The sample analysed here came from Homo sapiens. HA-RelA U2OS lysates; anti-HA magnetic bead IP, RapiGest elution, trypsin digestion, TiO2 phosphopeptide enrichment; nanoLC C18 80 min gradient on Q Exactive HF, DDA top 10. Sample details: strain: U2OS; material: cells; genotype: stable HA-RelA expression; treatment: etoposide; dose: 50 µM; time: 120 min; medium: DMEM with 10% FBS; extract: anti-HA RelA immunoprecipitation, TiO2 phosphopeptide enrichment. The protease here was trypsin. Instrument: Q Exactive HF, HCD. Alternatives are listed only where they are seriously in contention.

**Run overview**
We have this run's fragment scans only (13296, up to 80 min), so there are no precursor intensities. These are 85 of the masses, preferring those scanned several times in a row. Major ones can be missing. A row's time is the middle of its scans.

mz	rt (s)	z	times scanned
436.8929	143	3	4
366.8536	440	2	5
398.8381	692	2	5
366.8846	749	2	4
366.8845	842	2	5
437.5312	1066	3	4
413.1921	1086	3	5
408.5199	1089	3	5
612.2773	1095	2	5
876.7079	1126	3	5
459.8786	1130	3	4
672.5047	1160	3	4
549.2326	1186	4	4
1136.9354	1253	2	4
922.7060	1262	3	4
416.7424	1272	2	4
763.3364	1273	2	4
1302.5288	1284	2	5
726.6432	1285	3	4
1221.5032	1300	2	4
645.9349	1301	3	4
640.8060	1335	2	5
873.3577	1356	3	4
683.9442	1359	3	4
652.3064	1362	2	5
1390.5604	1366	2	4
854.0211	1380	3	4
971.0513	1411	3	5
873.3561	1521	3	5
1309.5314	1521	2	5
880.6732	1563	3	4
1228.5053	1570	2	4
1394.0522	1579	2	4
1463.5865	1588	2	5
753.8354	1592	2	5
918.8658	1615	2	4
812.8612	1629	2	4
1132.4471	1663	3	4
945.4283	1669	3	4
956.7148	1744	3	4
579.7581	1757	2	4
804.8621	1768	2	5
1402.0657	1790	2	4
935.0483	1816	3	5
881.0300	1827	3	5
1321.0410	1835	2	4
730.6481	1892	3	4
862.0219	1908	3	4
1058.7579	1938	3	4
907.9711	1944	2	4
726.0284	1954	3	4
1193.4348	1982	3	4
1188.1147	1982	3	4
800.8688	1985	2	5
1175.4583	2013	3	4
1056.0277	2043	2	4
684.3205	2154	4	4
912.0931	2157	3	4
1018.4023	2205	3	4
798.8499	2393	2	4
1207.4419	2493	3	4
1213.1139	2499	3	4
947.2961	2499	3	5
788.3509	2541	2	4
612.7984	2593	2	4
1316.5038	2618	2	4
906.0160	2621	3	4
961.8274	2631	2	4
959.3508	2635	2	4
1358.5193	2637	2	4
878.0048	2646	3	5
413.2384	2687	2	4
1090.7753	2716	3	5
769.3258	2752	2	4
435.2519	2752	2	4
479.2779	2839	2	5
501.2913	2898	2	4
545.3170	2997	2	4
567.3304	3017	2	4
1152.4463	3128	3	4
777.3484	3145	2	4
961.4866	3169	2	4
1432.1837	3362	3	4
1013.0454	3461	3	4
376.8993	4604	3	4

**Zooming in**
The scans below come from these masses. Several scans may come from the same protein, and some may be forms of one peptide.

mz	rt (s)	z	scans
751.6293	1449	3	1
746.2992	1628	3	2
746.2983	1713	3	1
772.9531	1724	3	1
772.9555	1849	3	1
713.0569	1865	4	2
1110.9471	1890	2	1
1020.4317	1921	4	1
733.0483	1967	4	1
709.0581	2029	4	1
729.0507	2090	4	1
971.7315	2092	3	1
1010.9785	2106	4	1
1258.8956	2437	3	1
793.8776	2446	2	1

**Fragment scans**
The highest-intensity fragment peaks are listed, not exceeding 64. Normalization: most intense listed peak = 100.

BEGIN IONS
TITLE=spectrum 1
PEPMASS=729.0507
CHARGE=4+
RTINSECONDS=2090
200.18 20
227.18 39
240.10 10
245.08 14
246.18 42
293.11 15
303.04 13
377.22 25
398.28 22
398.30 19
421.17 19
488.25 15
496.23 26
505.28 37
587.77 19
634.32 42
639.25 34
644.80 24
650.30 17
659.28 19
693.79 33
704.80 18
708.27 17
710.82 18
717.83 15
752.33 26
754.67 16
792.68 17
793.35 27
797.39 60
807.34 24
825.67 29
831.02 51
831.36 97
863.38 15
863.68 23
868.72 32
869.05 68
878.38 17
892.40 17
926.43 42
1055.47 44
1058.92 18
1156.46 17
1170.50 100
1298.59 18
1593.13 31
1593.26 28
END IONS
Peak identities:
ion	m/z
y2 +VK	246.18
y3 +M	377.22
y4 +Q	505.28
y5 +E	634.32
y6 +Y	797.39
y7 +E	926.43
y8 +E	1055.47
y9 +D	1170.50
y10 +K	1298.59
b2 +LL	227.18
b11++	659.28
y4-NH3	488.25
y13-H3PO4++	807.34
y15-H3PO4++	892.40
b9-H3PO4++	496.23
b12-H3PO4++	693.79
int. DE	245.08
int. EY	293.11
int. YEQ	421.17
Suggested sequence: LLDDRHDS[Phospho]GLDS[Phospho]MKDEEYEQMVK (0.99)
Source protein: NF-kappa-B inhibitor alpha (NFKBIA, P25963)

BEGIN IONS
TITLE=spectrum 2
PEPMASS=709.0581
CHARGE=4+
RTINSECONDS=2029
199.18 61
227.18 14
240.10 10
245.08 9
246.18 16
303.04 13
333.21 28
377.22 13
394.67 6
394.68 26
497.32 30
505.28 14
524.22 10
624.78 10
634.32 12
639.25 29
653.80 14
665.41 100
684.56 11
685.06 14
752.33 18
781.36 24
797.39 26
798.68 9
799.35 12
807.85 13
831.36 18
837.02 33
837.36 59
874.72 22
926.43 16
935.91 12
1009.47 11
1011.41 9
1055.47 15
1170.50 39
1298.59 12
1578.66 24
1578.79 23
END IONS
Against scan 1, this peptide measures about 79.97 Da lighter. Shared peaks include that scan's y3, y4, y5, y6, y7, y8, y9 and y10.
Peak identities:
ion	m/z
y2 +VK	246.18
y3 +M	377.22
y4 +Q	505.28
y5 +E	634.32
y6 +Y	797.39
y7 +E	926.43
y8 +E	1055.47
y9 +D	1170.50
y10 +K	1298.59
b2 +LL	227.18
b9	1009.47
y16-H3PO4++	935.91
b12-H3PO4++	653.80
a2	199.18
p-H3PO4++++	684.56
int. DDRH	524.22
Suggested sequence: LLDDRHDSGLDS[Phospho]MKDEEYEQMVK (0.85); else LLDDRHDS[Phospho]GLDSMKDEEYEQMVK (0.10)
Source protein: NF-kappa-B inhibitor alpha (NFKBIA, P25963)

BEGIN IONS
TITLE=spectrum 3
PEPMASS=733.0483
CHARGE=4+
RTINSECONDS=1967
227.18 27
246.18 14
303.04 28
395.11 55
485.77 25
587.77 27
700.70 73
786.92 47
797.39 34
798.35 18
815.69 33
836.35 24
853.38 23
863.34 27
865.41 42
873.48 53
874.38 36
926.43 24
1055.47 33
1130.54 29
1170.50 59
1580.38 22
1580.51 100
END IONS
Against scan 1, this peptide measures about 15.99 Da heavier. Recurring here: that scan's b2, y2, y6, y7, y8 and y9.
Peak identities:
ion	m/z
y2 +VK	246.18
y6	797.39
y7 +E	926.43
y8 +E	1055.47
y9 +D	1170.50
b2 +LL	227.18
Suggested sequence: LLDDRHDS[Phospho]GLDS[Phospho]M[Oxidation]KDEEYEQMVK (0.90)
Source protein: NF-kappa-B inhibitor alpha (NFKBIA, P25963)

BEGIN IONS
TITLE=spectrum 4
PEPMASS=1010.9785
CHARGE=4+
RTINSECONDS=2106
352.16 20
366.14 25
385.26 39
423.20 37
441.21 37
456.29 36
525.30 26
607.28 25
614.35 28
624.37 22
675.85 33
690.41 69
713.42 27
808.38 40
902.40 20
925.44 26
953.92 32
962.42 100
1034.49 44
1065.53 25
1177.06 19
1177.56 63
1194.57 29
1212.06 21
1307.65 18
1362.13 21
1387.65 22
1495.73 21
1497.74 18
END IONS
Peak identities:
ion	m/z
y3 +IPR	385.26
y4 +A	456.29
y6 +PH	690.41
y9 +M[Oxidation]NN	1065.53
y10 +E	1194.57
y11 +L	1307.65
y13 +TS	1495.73
y19++	1034.49
y22++ +PTS	1177.06
b8	713.42
y23-NH3++	1212.06
b6-H2O	525.30
b7-H2O	624.37
int. PGNTA	441.21
Suggested sequence: IVVGSSVAPGNTAPS[Phospho]PSSPTSPTSDATTSLEM[Oxidation]NNPHAIPR (0.40); else IVVGSSVAPGNTAPSPSS[Phospho]PTSPTSDATTSLEM[Oxidation]NNPHAIPR (0.30); else IVVGSSVAPGNTAPSPS[Phospho]SPTSPTSDATTSLEM[Oxidation]NNPHAIPR (0.05); else IVVGSSVAPGNT[Phospho]APSPSSPTSPTSDATTSLEM[Oxidation]NNPHAIPR (0.05)
Source protein: Protein numb homolog (NUMB, P49757)

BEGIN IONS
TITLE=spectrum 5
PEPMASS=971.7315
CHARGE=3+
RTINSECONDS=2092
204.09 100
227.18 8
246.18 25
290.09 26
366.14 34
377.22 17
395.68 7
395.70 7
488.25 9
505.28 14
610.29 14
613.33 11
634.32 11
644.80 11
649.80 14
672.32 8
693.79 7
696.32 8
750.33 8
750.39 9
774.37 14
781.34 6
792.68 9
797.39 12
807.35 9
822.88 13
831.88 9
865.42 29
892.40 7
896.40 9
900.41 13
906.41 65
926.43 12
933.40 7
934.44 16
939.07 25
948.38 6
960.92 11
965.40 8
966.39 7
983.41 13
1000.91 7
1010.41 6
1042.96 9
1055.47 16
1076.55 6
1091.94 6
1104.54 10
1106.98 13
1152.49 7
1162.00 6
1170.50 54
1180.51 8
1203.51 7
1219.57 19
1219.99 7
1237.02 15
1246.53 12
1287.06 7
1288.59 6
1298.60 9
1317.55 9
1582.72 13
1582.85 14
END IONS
Same neutral mass as scan 1, at another charge and at about the same time. The peaks in common include that scan's y3, y4, y5, y6, y7, y8, y9 and y10.
Peak identities:
ion	m/z
y2 +VK	246.18
y3 +M	377.22
y4 +Q	505.28
y5 +E	634.32
y6 +Y	797.39
y7 +E	926.43
y8 +E	1055.47
y9 +D	1170.50
y10 +K	1298.60
y10++	649.80
b2 +LL	227.18
b5 +DDR	613.33
b6 +H	750.39
b7 +D	865.42
b11	1317.55
y4-NH3	488.25
y9-H2O	1152.49
y13-H3PO4++	807.35
y15-H3PO4++	892.40
b8-H3PO4	934.44
b10-H3PO4	1104.54
b11-H3PO4	1219.57
b11-H3PO4++	610.29
b12-H3PO4++	693.79
b20-H3PO4++	1219.99
p-H3PO4+++	939.07
Suggested sequence: LLDDRHDS[Phospho]GLDS[Phospho]MKDEEYEQMVK (0.99)
Source protein: NF-kappa-B inhibitor alpha (NFKBIA, P25963)

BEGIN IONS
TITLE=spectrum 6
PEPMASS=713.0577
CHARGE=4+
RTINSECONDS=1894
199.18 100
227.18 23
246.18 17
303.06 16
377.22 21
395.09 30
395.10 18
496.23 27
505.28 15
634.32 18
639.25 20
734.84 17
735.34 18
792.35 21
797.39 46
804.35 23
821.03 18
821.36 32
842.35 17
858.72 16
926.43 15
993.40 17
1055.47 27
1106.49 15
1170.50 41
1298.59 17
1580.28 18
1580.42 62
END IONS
Compared with scan 3, the neutral mass is about 79.96 Da lighter. The peaks in common include that scan's b2, y2, y6, y7, y8 and y9.
Peak identities:
ion	m/z
y2 +VK	246.18
y3 +M	377.22
y4 +Q	505.28
y5 +E	634.32
y6 +Y	797.39
y7 +E	926.43
y8 +E	1055.47
y9 +D	1170.50
y10 +K	1298.59
b2 +LL	227.18
b9-H3PO4++	496.23
a2	199.18
Suggested sequence: LLDDRHDS[Phospho]GLDSM[Oxidation]KDEEYEQMVK (0.80); else LLDDRHDSGLDS[Phospho]M[Oxidation]KDEEYEQMVK (0.20)
Source protein: NF-kappa-B inhibitor alpha (NFKBIA, P25963)

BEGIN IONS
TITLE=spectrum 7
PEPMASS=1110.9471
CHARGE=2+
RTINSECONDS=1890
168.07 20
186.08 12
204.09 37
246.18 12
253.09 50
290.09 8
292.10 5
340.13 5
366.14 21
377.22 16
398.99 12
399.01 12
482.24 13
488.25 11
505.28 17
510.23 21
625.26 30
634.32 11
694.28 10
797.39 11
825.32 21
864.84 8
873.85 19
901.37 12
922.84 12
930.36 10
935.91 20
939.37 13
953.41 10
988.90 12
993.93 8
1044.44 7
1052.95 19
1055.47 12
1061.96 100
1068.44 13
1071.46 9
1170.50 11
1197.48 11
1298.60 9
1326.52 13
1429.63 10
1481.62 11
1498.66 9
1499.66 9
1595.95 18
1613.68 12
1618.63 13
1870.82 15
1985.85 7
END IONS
Relative to scan 2, this peptide measures about 612.32 Da lighter. The peaks in common include scan 2's y2, y3, y4, y5, y6, y8, y9 and y10.
Peak identities:
ion	m/z
y2 +VK	246.18
y3 +M	377.22
y4 +Q	505.28
y5 +E	634.32
y6 +Y	797.39
y8 +EE	1055.47
y9 +D	1170.50
y10 +K	1298.60
y11 +M	1429.63
b2 +HD	253.09
b3 +S	340.13
b5 +GL	510.23
b6 +D	625.26
b15++	922.84
y4-NH3	488.25
y12-H3PO4	1498.66
y13-H3PO4	1613.68
y16-H3PO4	1870.82
y16-H3PO4++	935.91
y17-H3PO4	1985.85
b7-H3PO4	694.28
b8-H3PO4	825.32
b9-H3PO4	953.41
b10-H3PO4	1068.44
b11-H3PO4	1197.48
b12-H3PO4	1326.52
b14-H3PO4	1618.63
b15-H3PO4++	873.85
b16-H3PO4++	939.37
b17-H3PO4++	988.90
a5	482.24
p-H3PO4++	1061.96
y12-H3PO4 isotope	1499.66
Suggested sequence: HDSGLDS[Phospho]MKDEEYEQMVK (0.99)
Source protein: NF-kappa-B inhibitor alpha (NFKBIA, P25963)

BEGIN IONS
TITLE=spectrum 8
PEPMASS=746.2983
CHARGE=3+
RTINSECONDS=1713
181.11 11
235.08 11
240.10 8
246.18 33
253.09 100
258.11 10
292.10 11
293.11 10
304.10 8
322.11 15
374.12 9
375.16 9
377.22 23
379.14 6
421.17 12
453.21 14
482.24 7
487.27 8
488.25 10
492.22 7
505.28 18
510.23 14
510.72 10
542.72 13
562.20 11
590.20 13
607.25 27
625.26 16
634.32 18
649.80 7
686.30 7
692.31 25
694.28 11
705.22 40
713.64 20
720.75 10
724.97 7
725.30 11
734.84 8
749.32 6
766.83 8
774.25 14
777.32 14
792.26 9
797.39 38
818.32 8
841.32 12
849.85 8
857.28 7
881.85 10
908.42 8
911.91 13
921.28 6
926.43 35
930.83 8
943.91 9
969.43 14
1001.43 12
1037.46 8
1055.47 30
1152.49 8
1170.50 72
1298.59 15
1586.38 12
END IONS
Relative to scan 7, the neutral mass is about 15.99 Da heavier. Recurring here: scan 7's y2, y3, y4, y5, y6, y8, y9 and y10. Shifted by that mass, divided by the ion's charge: that scan's b15++ to 930.83.
Peak identities:
ion	m/z
y2 +VK	246.18
y3 +M	377.22
y4 +Q	505.28
y5 +E	634.32
y6 +Y	797.39
y7 +E	926.43
y8 +E	1055.47
y9 +D	1170.50
y10 +K	1298.59
y10++	649.80
y12++ +SM[Oxidation]	766.83
b2 +HD	253.09
b5 +S[Phospho]GL	590.20
b6 +D	705.22
b7 +S	792.26
b12++	720.75
b15++ +YEQ	930.83
y4-H2O	487.27
y4-NH3	488.25
y7-H2O	908.42
y8-H2O	1037.46
y9-H2O	1152.49
y12-CH4SO++	734.84
y16-H3PO4++	943.91
y17-H3PO4++	1001.43
b2-H2O	235.08
b3-H3PO4	322.11
b4-H3PO4	379.14
b5-H3PO4	492.22
b6-H3PO4	607.25
b7-H3PO4	694.28
b7-H2O	774.25
b8-H3PO4	841.32
b8-H2O	921.28
b10-H3PO4++	542.72
b15-H3PO4++	881.85
a5	562.20
p-H3PO4+++	713.64
p-CH4SO+++	724.97
int. EQ-H2O	240.10
int. EQ	258.11
int. EY	293.11
int. DEE	374.12
int. YEQ	421.17
p-CH4SO+++ isotope	725.30
Suggested sequence: HDS[Phospho]GLDSM[Oxidation]KDEEYEQMVK (0.98)
Source protein: NF-kappa-B inhibitor alpha (NFKBIA, P25963)

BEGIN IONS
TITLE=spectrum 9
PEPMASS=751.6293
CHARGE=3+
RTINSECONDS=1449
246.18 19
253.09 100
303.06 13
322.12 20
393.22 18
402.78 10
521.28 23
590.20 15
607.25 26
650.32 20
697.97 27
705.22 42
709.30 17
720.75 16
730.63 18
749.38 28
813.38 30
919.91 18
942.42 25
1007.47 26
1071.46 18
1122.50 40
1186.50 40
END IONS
Compared with scan 8, the neutral mass is about 15.99 Da heavier. The peaks in common include that scan's b2, b5, b6, b12++ and y2. Shifted by that mass: scan 8's y3 to 393.22, y4 to 521.28, y5 to 650.32, y6 to 813.38, y7 to 942.42.
Peak identities:
ion	m/z
y2 +VK	246.18
y3 +M[Oxidation]	393.22
y4 +Q	521.28
y5 +E	650.32
y6 +Y	813.38
y7 +E	942.42
y8 +E	1071.46
y9 +D	1186.50
b2 +HD	253.09
b5 +S[Phospho]GL	590.20
b6 +D	705.22
b12++	720.75
y6-CH4SO	749.38
y8-CH4SO	1007.47
y9-CH4SO	1122.50
b3-H3PO4	322.12
b6-H3PO4	607.25
Suggested sequence: HDS[Phospho]GLDSM[Oxidation]KDEEYEQM[Oxidation]VK (0.99)
Source protein: NF-kappa-B inhibitor alpha (NFKBIA, P25963)

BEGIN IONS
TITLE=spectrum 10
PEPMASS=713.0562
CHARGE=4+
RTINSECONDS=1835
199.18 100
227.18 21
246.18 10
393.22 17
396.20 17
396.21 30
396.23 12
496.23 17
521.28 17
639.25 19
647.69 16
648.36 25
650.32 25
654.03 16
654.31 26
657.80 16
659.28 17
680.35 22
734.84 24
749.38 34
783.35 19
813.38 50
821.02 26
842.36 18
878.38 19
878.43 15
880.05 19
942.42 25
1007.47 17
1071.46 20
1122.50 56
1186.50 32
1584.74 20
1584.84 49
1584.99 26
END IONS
Compared with scan 2, this peptide measures about 15.99 Da heavier. Recurring here: that scan's b2 and y2. Shifted by that mass: scan 2's y3 to 393.22, y4 to 521.28, y5 to 650.32, y6 to 813.38, y7 to 942.42.
Peak identities:
ion	m/z
y2 +VK	246.18
y3 +M[Oxidation]	393.22
y4 +Q	521.28
y5 +E	650.32
y6 +Y	813.38
y7 +E	942.42
y8 +E	1071.46
y9 +D	1186.50
y10++ +K	657.80
b2 +LL	227.18
b11++	659.28
y6-CH4SO	749.38
y7-CH4SO	878.43
y8-CH4SO	1007.47
y9-CH4SO	1122.50
b9-H3PO4++	496.23
a2	199.18
Suggested sequence: LLDDRHDS[Phospho]GLDSMKDEEYEQM[Oxidation]VK (0.95)
Source protein: NF-kappa-B inhibitor alpha (NFKBIA, P25963)

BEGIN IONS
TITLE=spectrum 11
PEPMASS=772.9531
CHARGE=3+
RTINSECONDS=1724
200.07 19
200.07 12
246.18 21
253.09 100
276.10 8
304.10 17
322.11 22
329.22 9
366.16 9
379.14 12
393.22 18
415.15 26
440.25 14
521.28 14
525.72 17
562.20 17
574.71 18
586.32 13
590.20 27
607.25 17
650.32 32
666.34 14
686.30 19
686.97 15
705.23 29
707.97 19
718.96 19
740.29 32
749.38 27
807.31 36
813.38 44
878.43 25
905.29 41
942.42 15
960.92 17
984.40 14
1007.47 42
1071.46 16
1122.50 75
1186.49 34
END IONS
Against scan 9, the neutral mass is about 63.97 Da heavier. Recurring here: that scan's y2, y3, y4, y5, y6, y7, y8 and y9.
Peak identities:
ion	m/z
y2 +VK	246.18
y3 +M[Oxidation]	393.22
y4 +Q	521.28
y5 +E	650.32
y6 +Y	813.38
y7 +E	942.42
y8 +E	1071.46
y9 +D	1186.49
b2 +HD	253.09
b5 +S[Phospho]GL	590.20
b6 +D	705.23
y3-CH4SO	329.22
y5-CH4SO	586.32
y6-CH4SO	749.38
y7-CH4SO	878.43
y8-CH4SO	1007.47
y9-CH4SO	1122.50
b3-H3PO4	322.11
b4-H3PO4	379.14
b6-H3PO4	607.25
b8-H3PO4	905.29
b10-H3PO4++	574.71
a5	562.20
p-H3PO4+++	740.29
int. QM[Oxidation]	276.10
Suggested sequence: HDS[Phospho]GLDS[Phospho]MKDEEYEQM[Oxidation]VK (0.99)
Source protein: NF-kappa-B inhibitor alpha (NFKBIA, P25963)

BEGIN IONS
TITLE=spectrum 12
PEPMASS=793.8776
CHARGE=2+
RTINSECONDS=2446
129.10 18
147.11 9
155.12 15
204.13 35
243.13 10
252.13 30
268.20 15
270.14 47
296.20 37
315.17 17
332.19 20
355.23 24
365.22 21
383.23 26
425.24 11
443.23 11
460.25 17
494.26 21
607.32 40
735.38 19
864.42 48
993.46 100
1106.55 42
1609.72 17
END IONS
Peak identities:
ion	m/z
y1 +K	147.11
y2 +G	204.13
y3 +Q	332.19
y4 +Q	460.25
y5 +F	607.32
y6 +Q	735.38
y7 +E	864.42
y8 +E	993.46
y9 +L	1106.55
y1-H2O	129.10
y3-NH3	315.17
y4-NH3	443.23
b3-H3PO4	270.14
b4-H3PO4	383.23
int. LE	243.13
Suggested sequence: IS[Phospho]SLLEEQFQQGK (0.70); else ISS[Phospho]LLEEQFQQGK (0.30)
Source protein: Small ribosomal subunit protein eS8 (RPS8, P62241)

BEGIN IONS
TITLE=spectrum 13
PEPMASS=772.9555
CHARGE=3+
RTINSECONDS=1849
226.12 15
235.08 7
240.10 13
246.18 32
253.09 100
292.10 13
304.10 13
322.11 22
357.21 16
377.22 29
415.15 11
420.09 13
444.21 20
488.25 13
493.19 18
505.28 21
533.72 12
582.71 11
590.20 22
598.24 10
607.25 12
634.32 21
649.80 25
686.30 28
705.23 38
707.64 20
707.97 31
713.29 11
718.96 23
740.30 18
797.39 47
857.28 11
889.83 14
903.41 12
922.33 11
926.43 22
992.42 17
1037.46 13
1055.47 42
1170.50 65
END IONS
Same precursor as scan 11, but 2 min later. A modification may sit on another residue here, which would move the fragments between the two sites. Shared peaks include that scan's b2, b5, b6 and y2.
Peak identities:
ion	m/z
y2 +VK	246.18
y3 +M	377.22
y4 +Q	505.28
y5 +E	634.32
y6 +Y	797.39
y7 +E	926.43
y8 +E	1055.47
y9 +D	1170.50
y10++ +K	649.80
b2 +HD	253.09
b3 +S[Phospho]	420.09
b5 +GL	590.20
b6 +D	705.23
y4-NH3	488.25
y8-H2O	1037.46
b2-H2O	235.08
b3-H3PO4	322.11
b6-H3PO4	607.25
b10-H3PO4++	582.71
p-H3PO4+++	740.30
Suggested sequence: HDS[Phospho]GLDS[Phospho]M[Oxidation]KDEEYEQMVK (0.99)
Source protein: NF-kappa-B inhibitor alpha (NFKBIA, P25963)

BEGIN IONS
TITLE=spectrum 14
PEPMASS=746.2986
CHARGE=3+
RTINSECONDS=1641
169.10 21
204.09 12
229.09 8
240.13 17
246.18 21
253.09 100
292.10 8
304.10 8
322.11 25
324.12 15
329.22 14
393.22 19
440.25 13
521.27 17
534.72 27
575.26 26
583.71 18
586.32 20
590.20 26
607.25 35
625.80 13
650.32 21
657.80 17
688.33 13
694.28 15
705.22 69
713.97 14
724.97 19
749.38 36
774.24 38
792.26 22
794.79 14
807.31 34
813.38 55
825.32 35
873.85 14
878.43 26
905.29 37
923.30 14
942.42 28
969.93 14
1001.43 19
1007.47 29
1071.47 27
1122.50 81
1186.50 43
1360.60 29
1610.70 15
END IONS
The same precursor as scan 8. A modification may sit on another residue here, which would move the fragments between the two sites. Shared peaks include scan 8's b2, b5, b6, b7 and y2.
Peak identities:
ion	m/z
y2 +VK	246.18
y3 +M[Oxidation]	393.22
y4 +Q	521.27
y5 +E	650.32
y6 +Y	813.38
y7 +E	942.42
y8 +E	1071.47
y9 +D	1186.50
y10++ +K	657.80
b2 +HD	253.09
b5 +S[Phospho]GL	590.20
b6 +D	705.22
b7 +S	792.26
b8 +M	923.30
b10++ +KD	583.71
y3-CH4SO	329.22
y5-CH4SO	586.32
y6-CH4SO	749.38
y7-CH4SO	878.43
y8-CH4SO	1007.47
y9-CH4SO	1122.50
y10-CH4SO++	625.80
y17-H3PO4++	1001.43
b3-H3PO4	322.11
b6-H3PO4	607.25
b7-H3PO4	694.28
b7-H2O	774.24
b8-H3PO4	825.32
b8-H2O	905.29
b10-H3PO4++	534.72
b15-H3PO4++	873.85
p-CH4SO+++	724.97
Suggested sequence: HDS[Phospho]GLDSMKDEEYEQM[Oxidation]VK (0.99)
Source protein: NF-kappa-B inhibitor alpha (NFKBIA, P25963)

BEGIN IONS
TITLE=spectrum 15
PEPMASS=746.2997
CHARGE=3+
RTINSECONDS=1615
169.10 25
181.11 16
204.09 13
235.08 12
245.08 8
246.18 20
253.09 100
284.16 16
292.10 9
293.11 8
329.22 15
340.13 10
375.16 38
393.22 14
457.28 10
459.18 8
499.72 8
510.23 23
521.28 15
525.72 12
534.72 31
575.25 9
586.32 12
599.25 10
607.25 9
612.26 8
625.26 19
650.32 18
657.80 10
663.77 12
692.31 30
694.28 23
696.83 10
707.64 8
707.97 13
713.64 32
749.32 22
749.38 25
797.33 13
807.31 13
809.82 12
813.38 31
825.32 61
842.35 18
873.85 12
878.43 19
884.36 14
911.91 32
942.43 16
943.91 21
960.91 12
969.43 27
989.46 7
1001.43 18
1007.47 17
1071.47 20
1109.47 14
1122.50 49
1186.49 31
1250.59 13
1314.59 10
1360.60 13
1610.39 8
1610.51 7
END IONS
The same precursor as scan 14 and at about the same time. A modification may sit on another residue here, which would move the fragments between the two sites. The peaks in common include scan 14's y3, y4, y5, y6, y7, y8, y9 and y10++.
Peak identities:
ion	m/z
y2 +VK	246.18
y3 +M[Oxidation]	393.22
y4 +Q	521.28
y5 +E	650.32
y6 +Y	813.38
y7 +E	942.43
y8 +E	1071.47
y9 +D	1186.49
y10 +K	1314.59
y10++	657.80
b2 +HD	253.09
b3 +S	340.13
b5 +GL	510.23
b6 +D	625.26
y3-CH4SO	329.22
y4-CH4SO	457.28
y5-CH4SO	586.32
y6-CH4SO	749.38
y7-CH4SO	878.43
y8-CH4SO	1007.47
y9-CH4SO	1122.50
y10-CH4SO	1250.59
y16-H3PO4++	943.91
y17-H3PO4++	1001.43
b2-H2O	235.08
b6-H2O	607.25
b7-H3PO4	694.28
b8-H3PO4	825.32
b10-H3PO4++	534.72
b11-H3PO4++	599.25
b12-H3PO4++	663.77
b14-H3PO4++	809.82
b15-H3PO4++	873.85
p-H3PO4+++	713.64
int. DE	245.08
int. EY	293.11
Suggested sequence: HDSGLDS[Phospho]MKDEEYEQM[Oxidation]VK (0.99)
Source protein: NF-kappa-B inhibitor alpha (NFKBIA, P25963)

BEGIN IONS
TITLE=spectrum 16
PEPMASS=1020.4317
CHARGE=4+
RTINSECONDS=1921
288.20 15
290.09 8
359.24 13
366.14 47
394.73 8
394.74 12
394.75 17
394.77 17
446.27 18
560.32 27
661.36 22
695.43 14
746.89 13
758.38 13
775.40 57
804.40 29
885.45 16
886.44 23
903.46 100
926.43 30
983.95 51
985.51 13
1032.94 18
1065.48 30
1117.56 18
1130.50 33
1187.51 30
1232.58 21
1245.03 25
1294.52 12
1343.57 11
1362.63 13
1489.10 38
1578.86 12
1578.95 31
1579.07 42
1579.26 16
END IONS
Peak identities:
ion	m/z
y2 +LR	288.20
y3 +A	359.24
y4 +S	446.27
y5 +N	560.32
y6 +T	661.36
y7 +N	775.40
y8 +Q	903.46
y10 +DV	1117.56
y11 +D	1232.58
b6	695.43
b17++	1032.94
y7-NH3	758.38
y8-H2O	885.45
y8-NH3	886.44
y9-NH3	985.51
b13-H3PO4++	746.89
b14-H3PO4++	804.40
b16-H3PO4++	926.43
b17-H3PO4++	983.95
b18-H3PO4++	1065.48
b20-H3PO4++	1187.51
b21-H3PO4++	1245.03
b25-H3PO4++	1489.10
Suggested sequence: SRVPVRPPQQYS[Phospho]DDEDDYEDDEEDDVQNTNSALR picked at isotope +2 (0.95)
Source protein: Ubiquitin carboxyl-terminal hydrolase BAP1 (BAP1, Q92560)

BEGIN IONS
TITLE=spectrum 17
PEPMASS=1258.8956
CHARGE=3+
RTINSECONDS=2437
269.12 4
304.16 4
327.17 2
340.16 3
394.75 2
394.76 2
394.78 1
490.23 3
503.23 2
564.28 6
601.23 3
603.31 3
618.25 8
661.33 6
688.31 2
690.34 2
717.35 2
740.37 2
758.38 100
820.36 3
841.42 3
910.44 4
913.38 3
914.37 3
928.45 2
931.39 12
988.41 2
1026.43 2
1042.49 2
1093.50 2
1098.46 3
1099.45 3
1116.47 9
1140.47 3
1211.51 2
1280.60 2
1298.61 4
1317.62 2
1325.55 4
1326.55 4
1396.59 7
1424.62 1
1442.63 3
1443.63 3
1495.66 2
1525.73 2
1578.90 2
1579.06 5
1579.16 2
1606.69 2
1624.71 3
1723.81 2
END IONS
Peak identities:
ion	m/z
y2 +ER	304.16
y4 +PY	564.28
y5 +P	661.33
y6 +P	758.38
y8 +ST[Phospho]	1026.43
y9 +N	1140.47
y10 +A	1211.51
y11 +N	1325.55
y12 +A	1396.59
y13 +V	1495.66
b4	340.16
b7 +NAY	688.31
b10 +DGA	931.39
b11 +G	988.41
b12 +Q	1116.47
b16	1442.63
y6-H2O	740.37
y7-H3PO4	841.42
y8-H3PO4	928.45
y9-H3PO4	1042.49
y12-H3PO4	1298.61
y15-H3PO4	1525.73
y15-NH3	1606.69
b10-H2O	913.38
b10-NH3	914.37
b12-H2O	1098.46
b12-NH3	1099.45
b16-H2O	1424.62
int. PGN	269.12
int. PSAA	327.17
int. PSAAY	490.23
int. PGNAY	503.23
int. PSAAYL	603.31
int. PGNAYD	618.25
y11 isotope	1326.55
b16 isotope	1443.63
Suggested sequence: GQPGNAYDGAGQPSAAYLSMSQGAVANANST[Phospho]PPPYER (0.80); else GQPGNAYDGAGQPSAAYLSMSQGAVANANS[Phospho]TPPPYER (0.20)
Source protein: RNA-binding protein 14 (RBM14, Q96PK6)

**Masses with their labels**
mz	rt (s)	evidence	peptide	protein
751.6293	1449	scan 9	HDS[Phospho]GLDSM[Oxidation]KDEEYEQM[Oxidation]VK	NFKBIA
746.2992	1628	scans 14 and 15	HDSGLDS[Phospho]MKDEEYEQM[Oxidation]VK	NFKBIA
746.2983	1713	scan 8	HDS[Phospho]GLDSM[Oxidation]KDEEYEQMVK	NFKBIA
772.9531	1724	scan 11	HDS[Phospho]GLDS[Phospho]MKDEEYEQM[Oxidation]VK	NFKBIA
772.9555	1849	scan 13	HDS[Phospho]GLDS[Phospho]M[Oxidation]KDEEYEQMVK	NFKBIA
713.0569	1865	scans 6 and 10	LLDDRHDS[Phospho]GLDSMKDEEYEQM[Oxidation]VK	NFKBIA
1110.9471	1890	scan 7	HDSGLDS[Phospho]MKDEEYEQMVK	NFKBIA
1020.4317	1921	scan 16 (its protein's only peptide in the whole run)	SRVPVRPPQQYS[Phospho]DDEDDYEDDEEDDVQNTNSALR picked at isotope +2	BAP1 (rests on one peptide)
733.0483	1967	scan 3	LLDDRHDS[Phospho]GLDS[Phospho]M[Oxidation]KDEEYEQMVK	NFKBIA
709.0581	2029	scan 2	LLDDRHDSGLDS[Phospho]MKDEEYEQMVK (site uncertain)	NFKBIA
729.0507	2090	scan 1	LLDDRHDS[Phospho]GLDS[Phospho]MKDEEYEQMVK	NFKBIA
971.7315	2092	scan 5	LLDDRHDS[Phospho]GLDS[Phospho]MKDEEYEQMVK	NFKBIA
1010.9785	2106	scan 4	IVVGSSVAPGNTAPS[Phospho]PSSPTSPTSDATTSLEM[Oxidation]NNPHAIPR (site uncertain)	NUMB
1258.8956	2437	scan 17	GQPGNAYDGAGQPSAAYLSMSQGAVANANST[Phospho]PPPYER (site uncertain)	RBM14
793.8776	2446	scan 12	IS[Phospho]SLLEEQFQQGK (site uncertain)	RPS8

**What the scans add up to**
- Scans 1, 2, 3, 5, 6, 7, 8, 9, 10, 11, 13, 14 and 15: 2 peptides of NF-kappa-B inhibitor alpha (NFKBIA, P25963). These scans cover residues 25-47 of its 317 residues.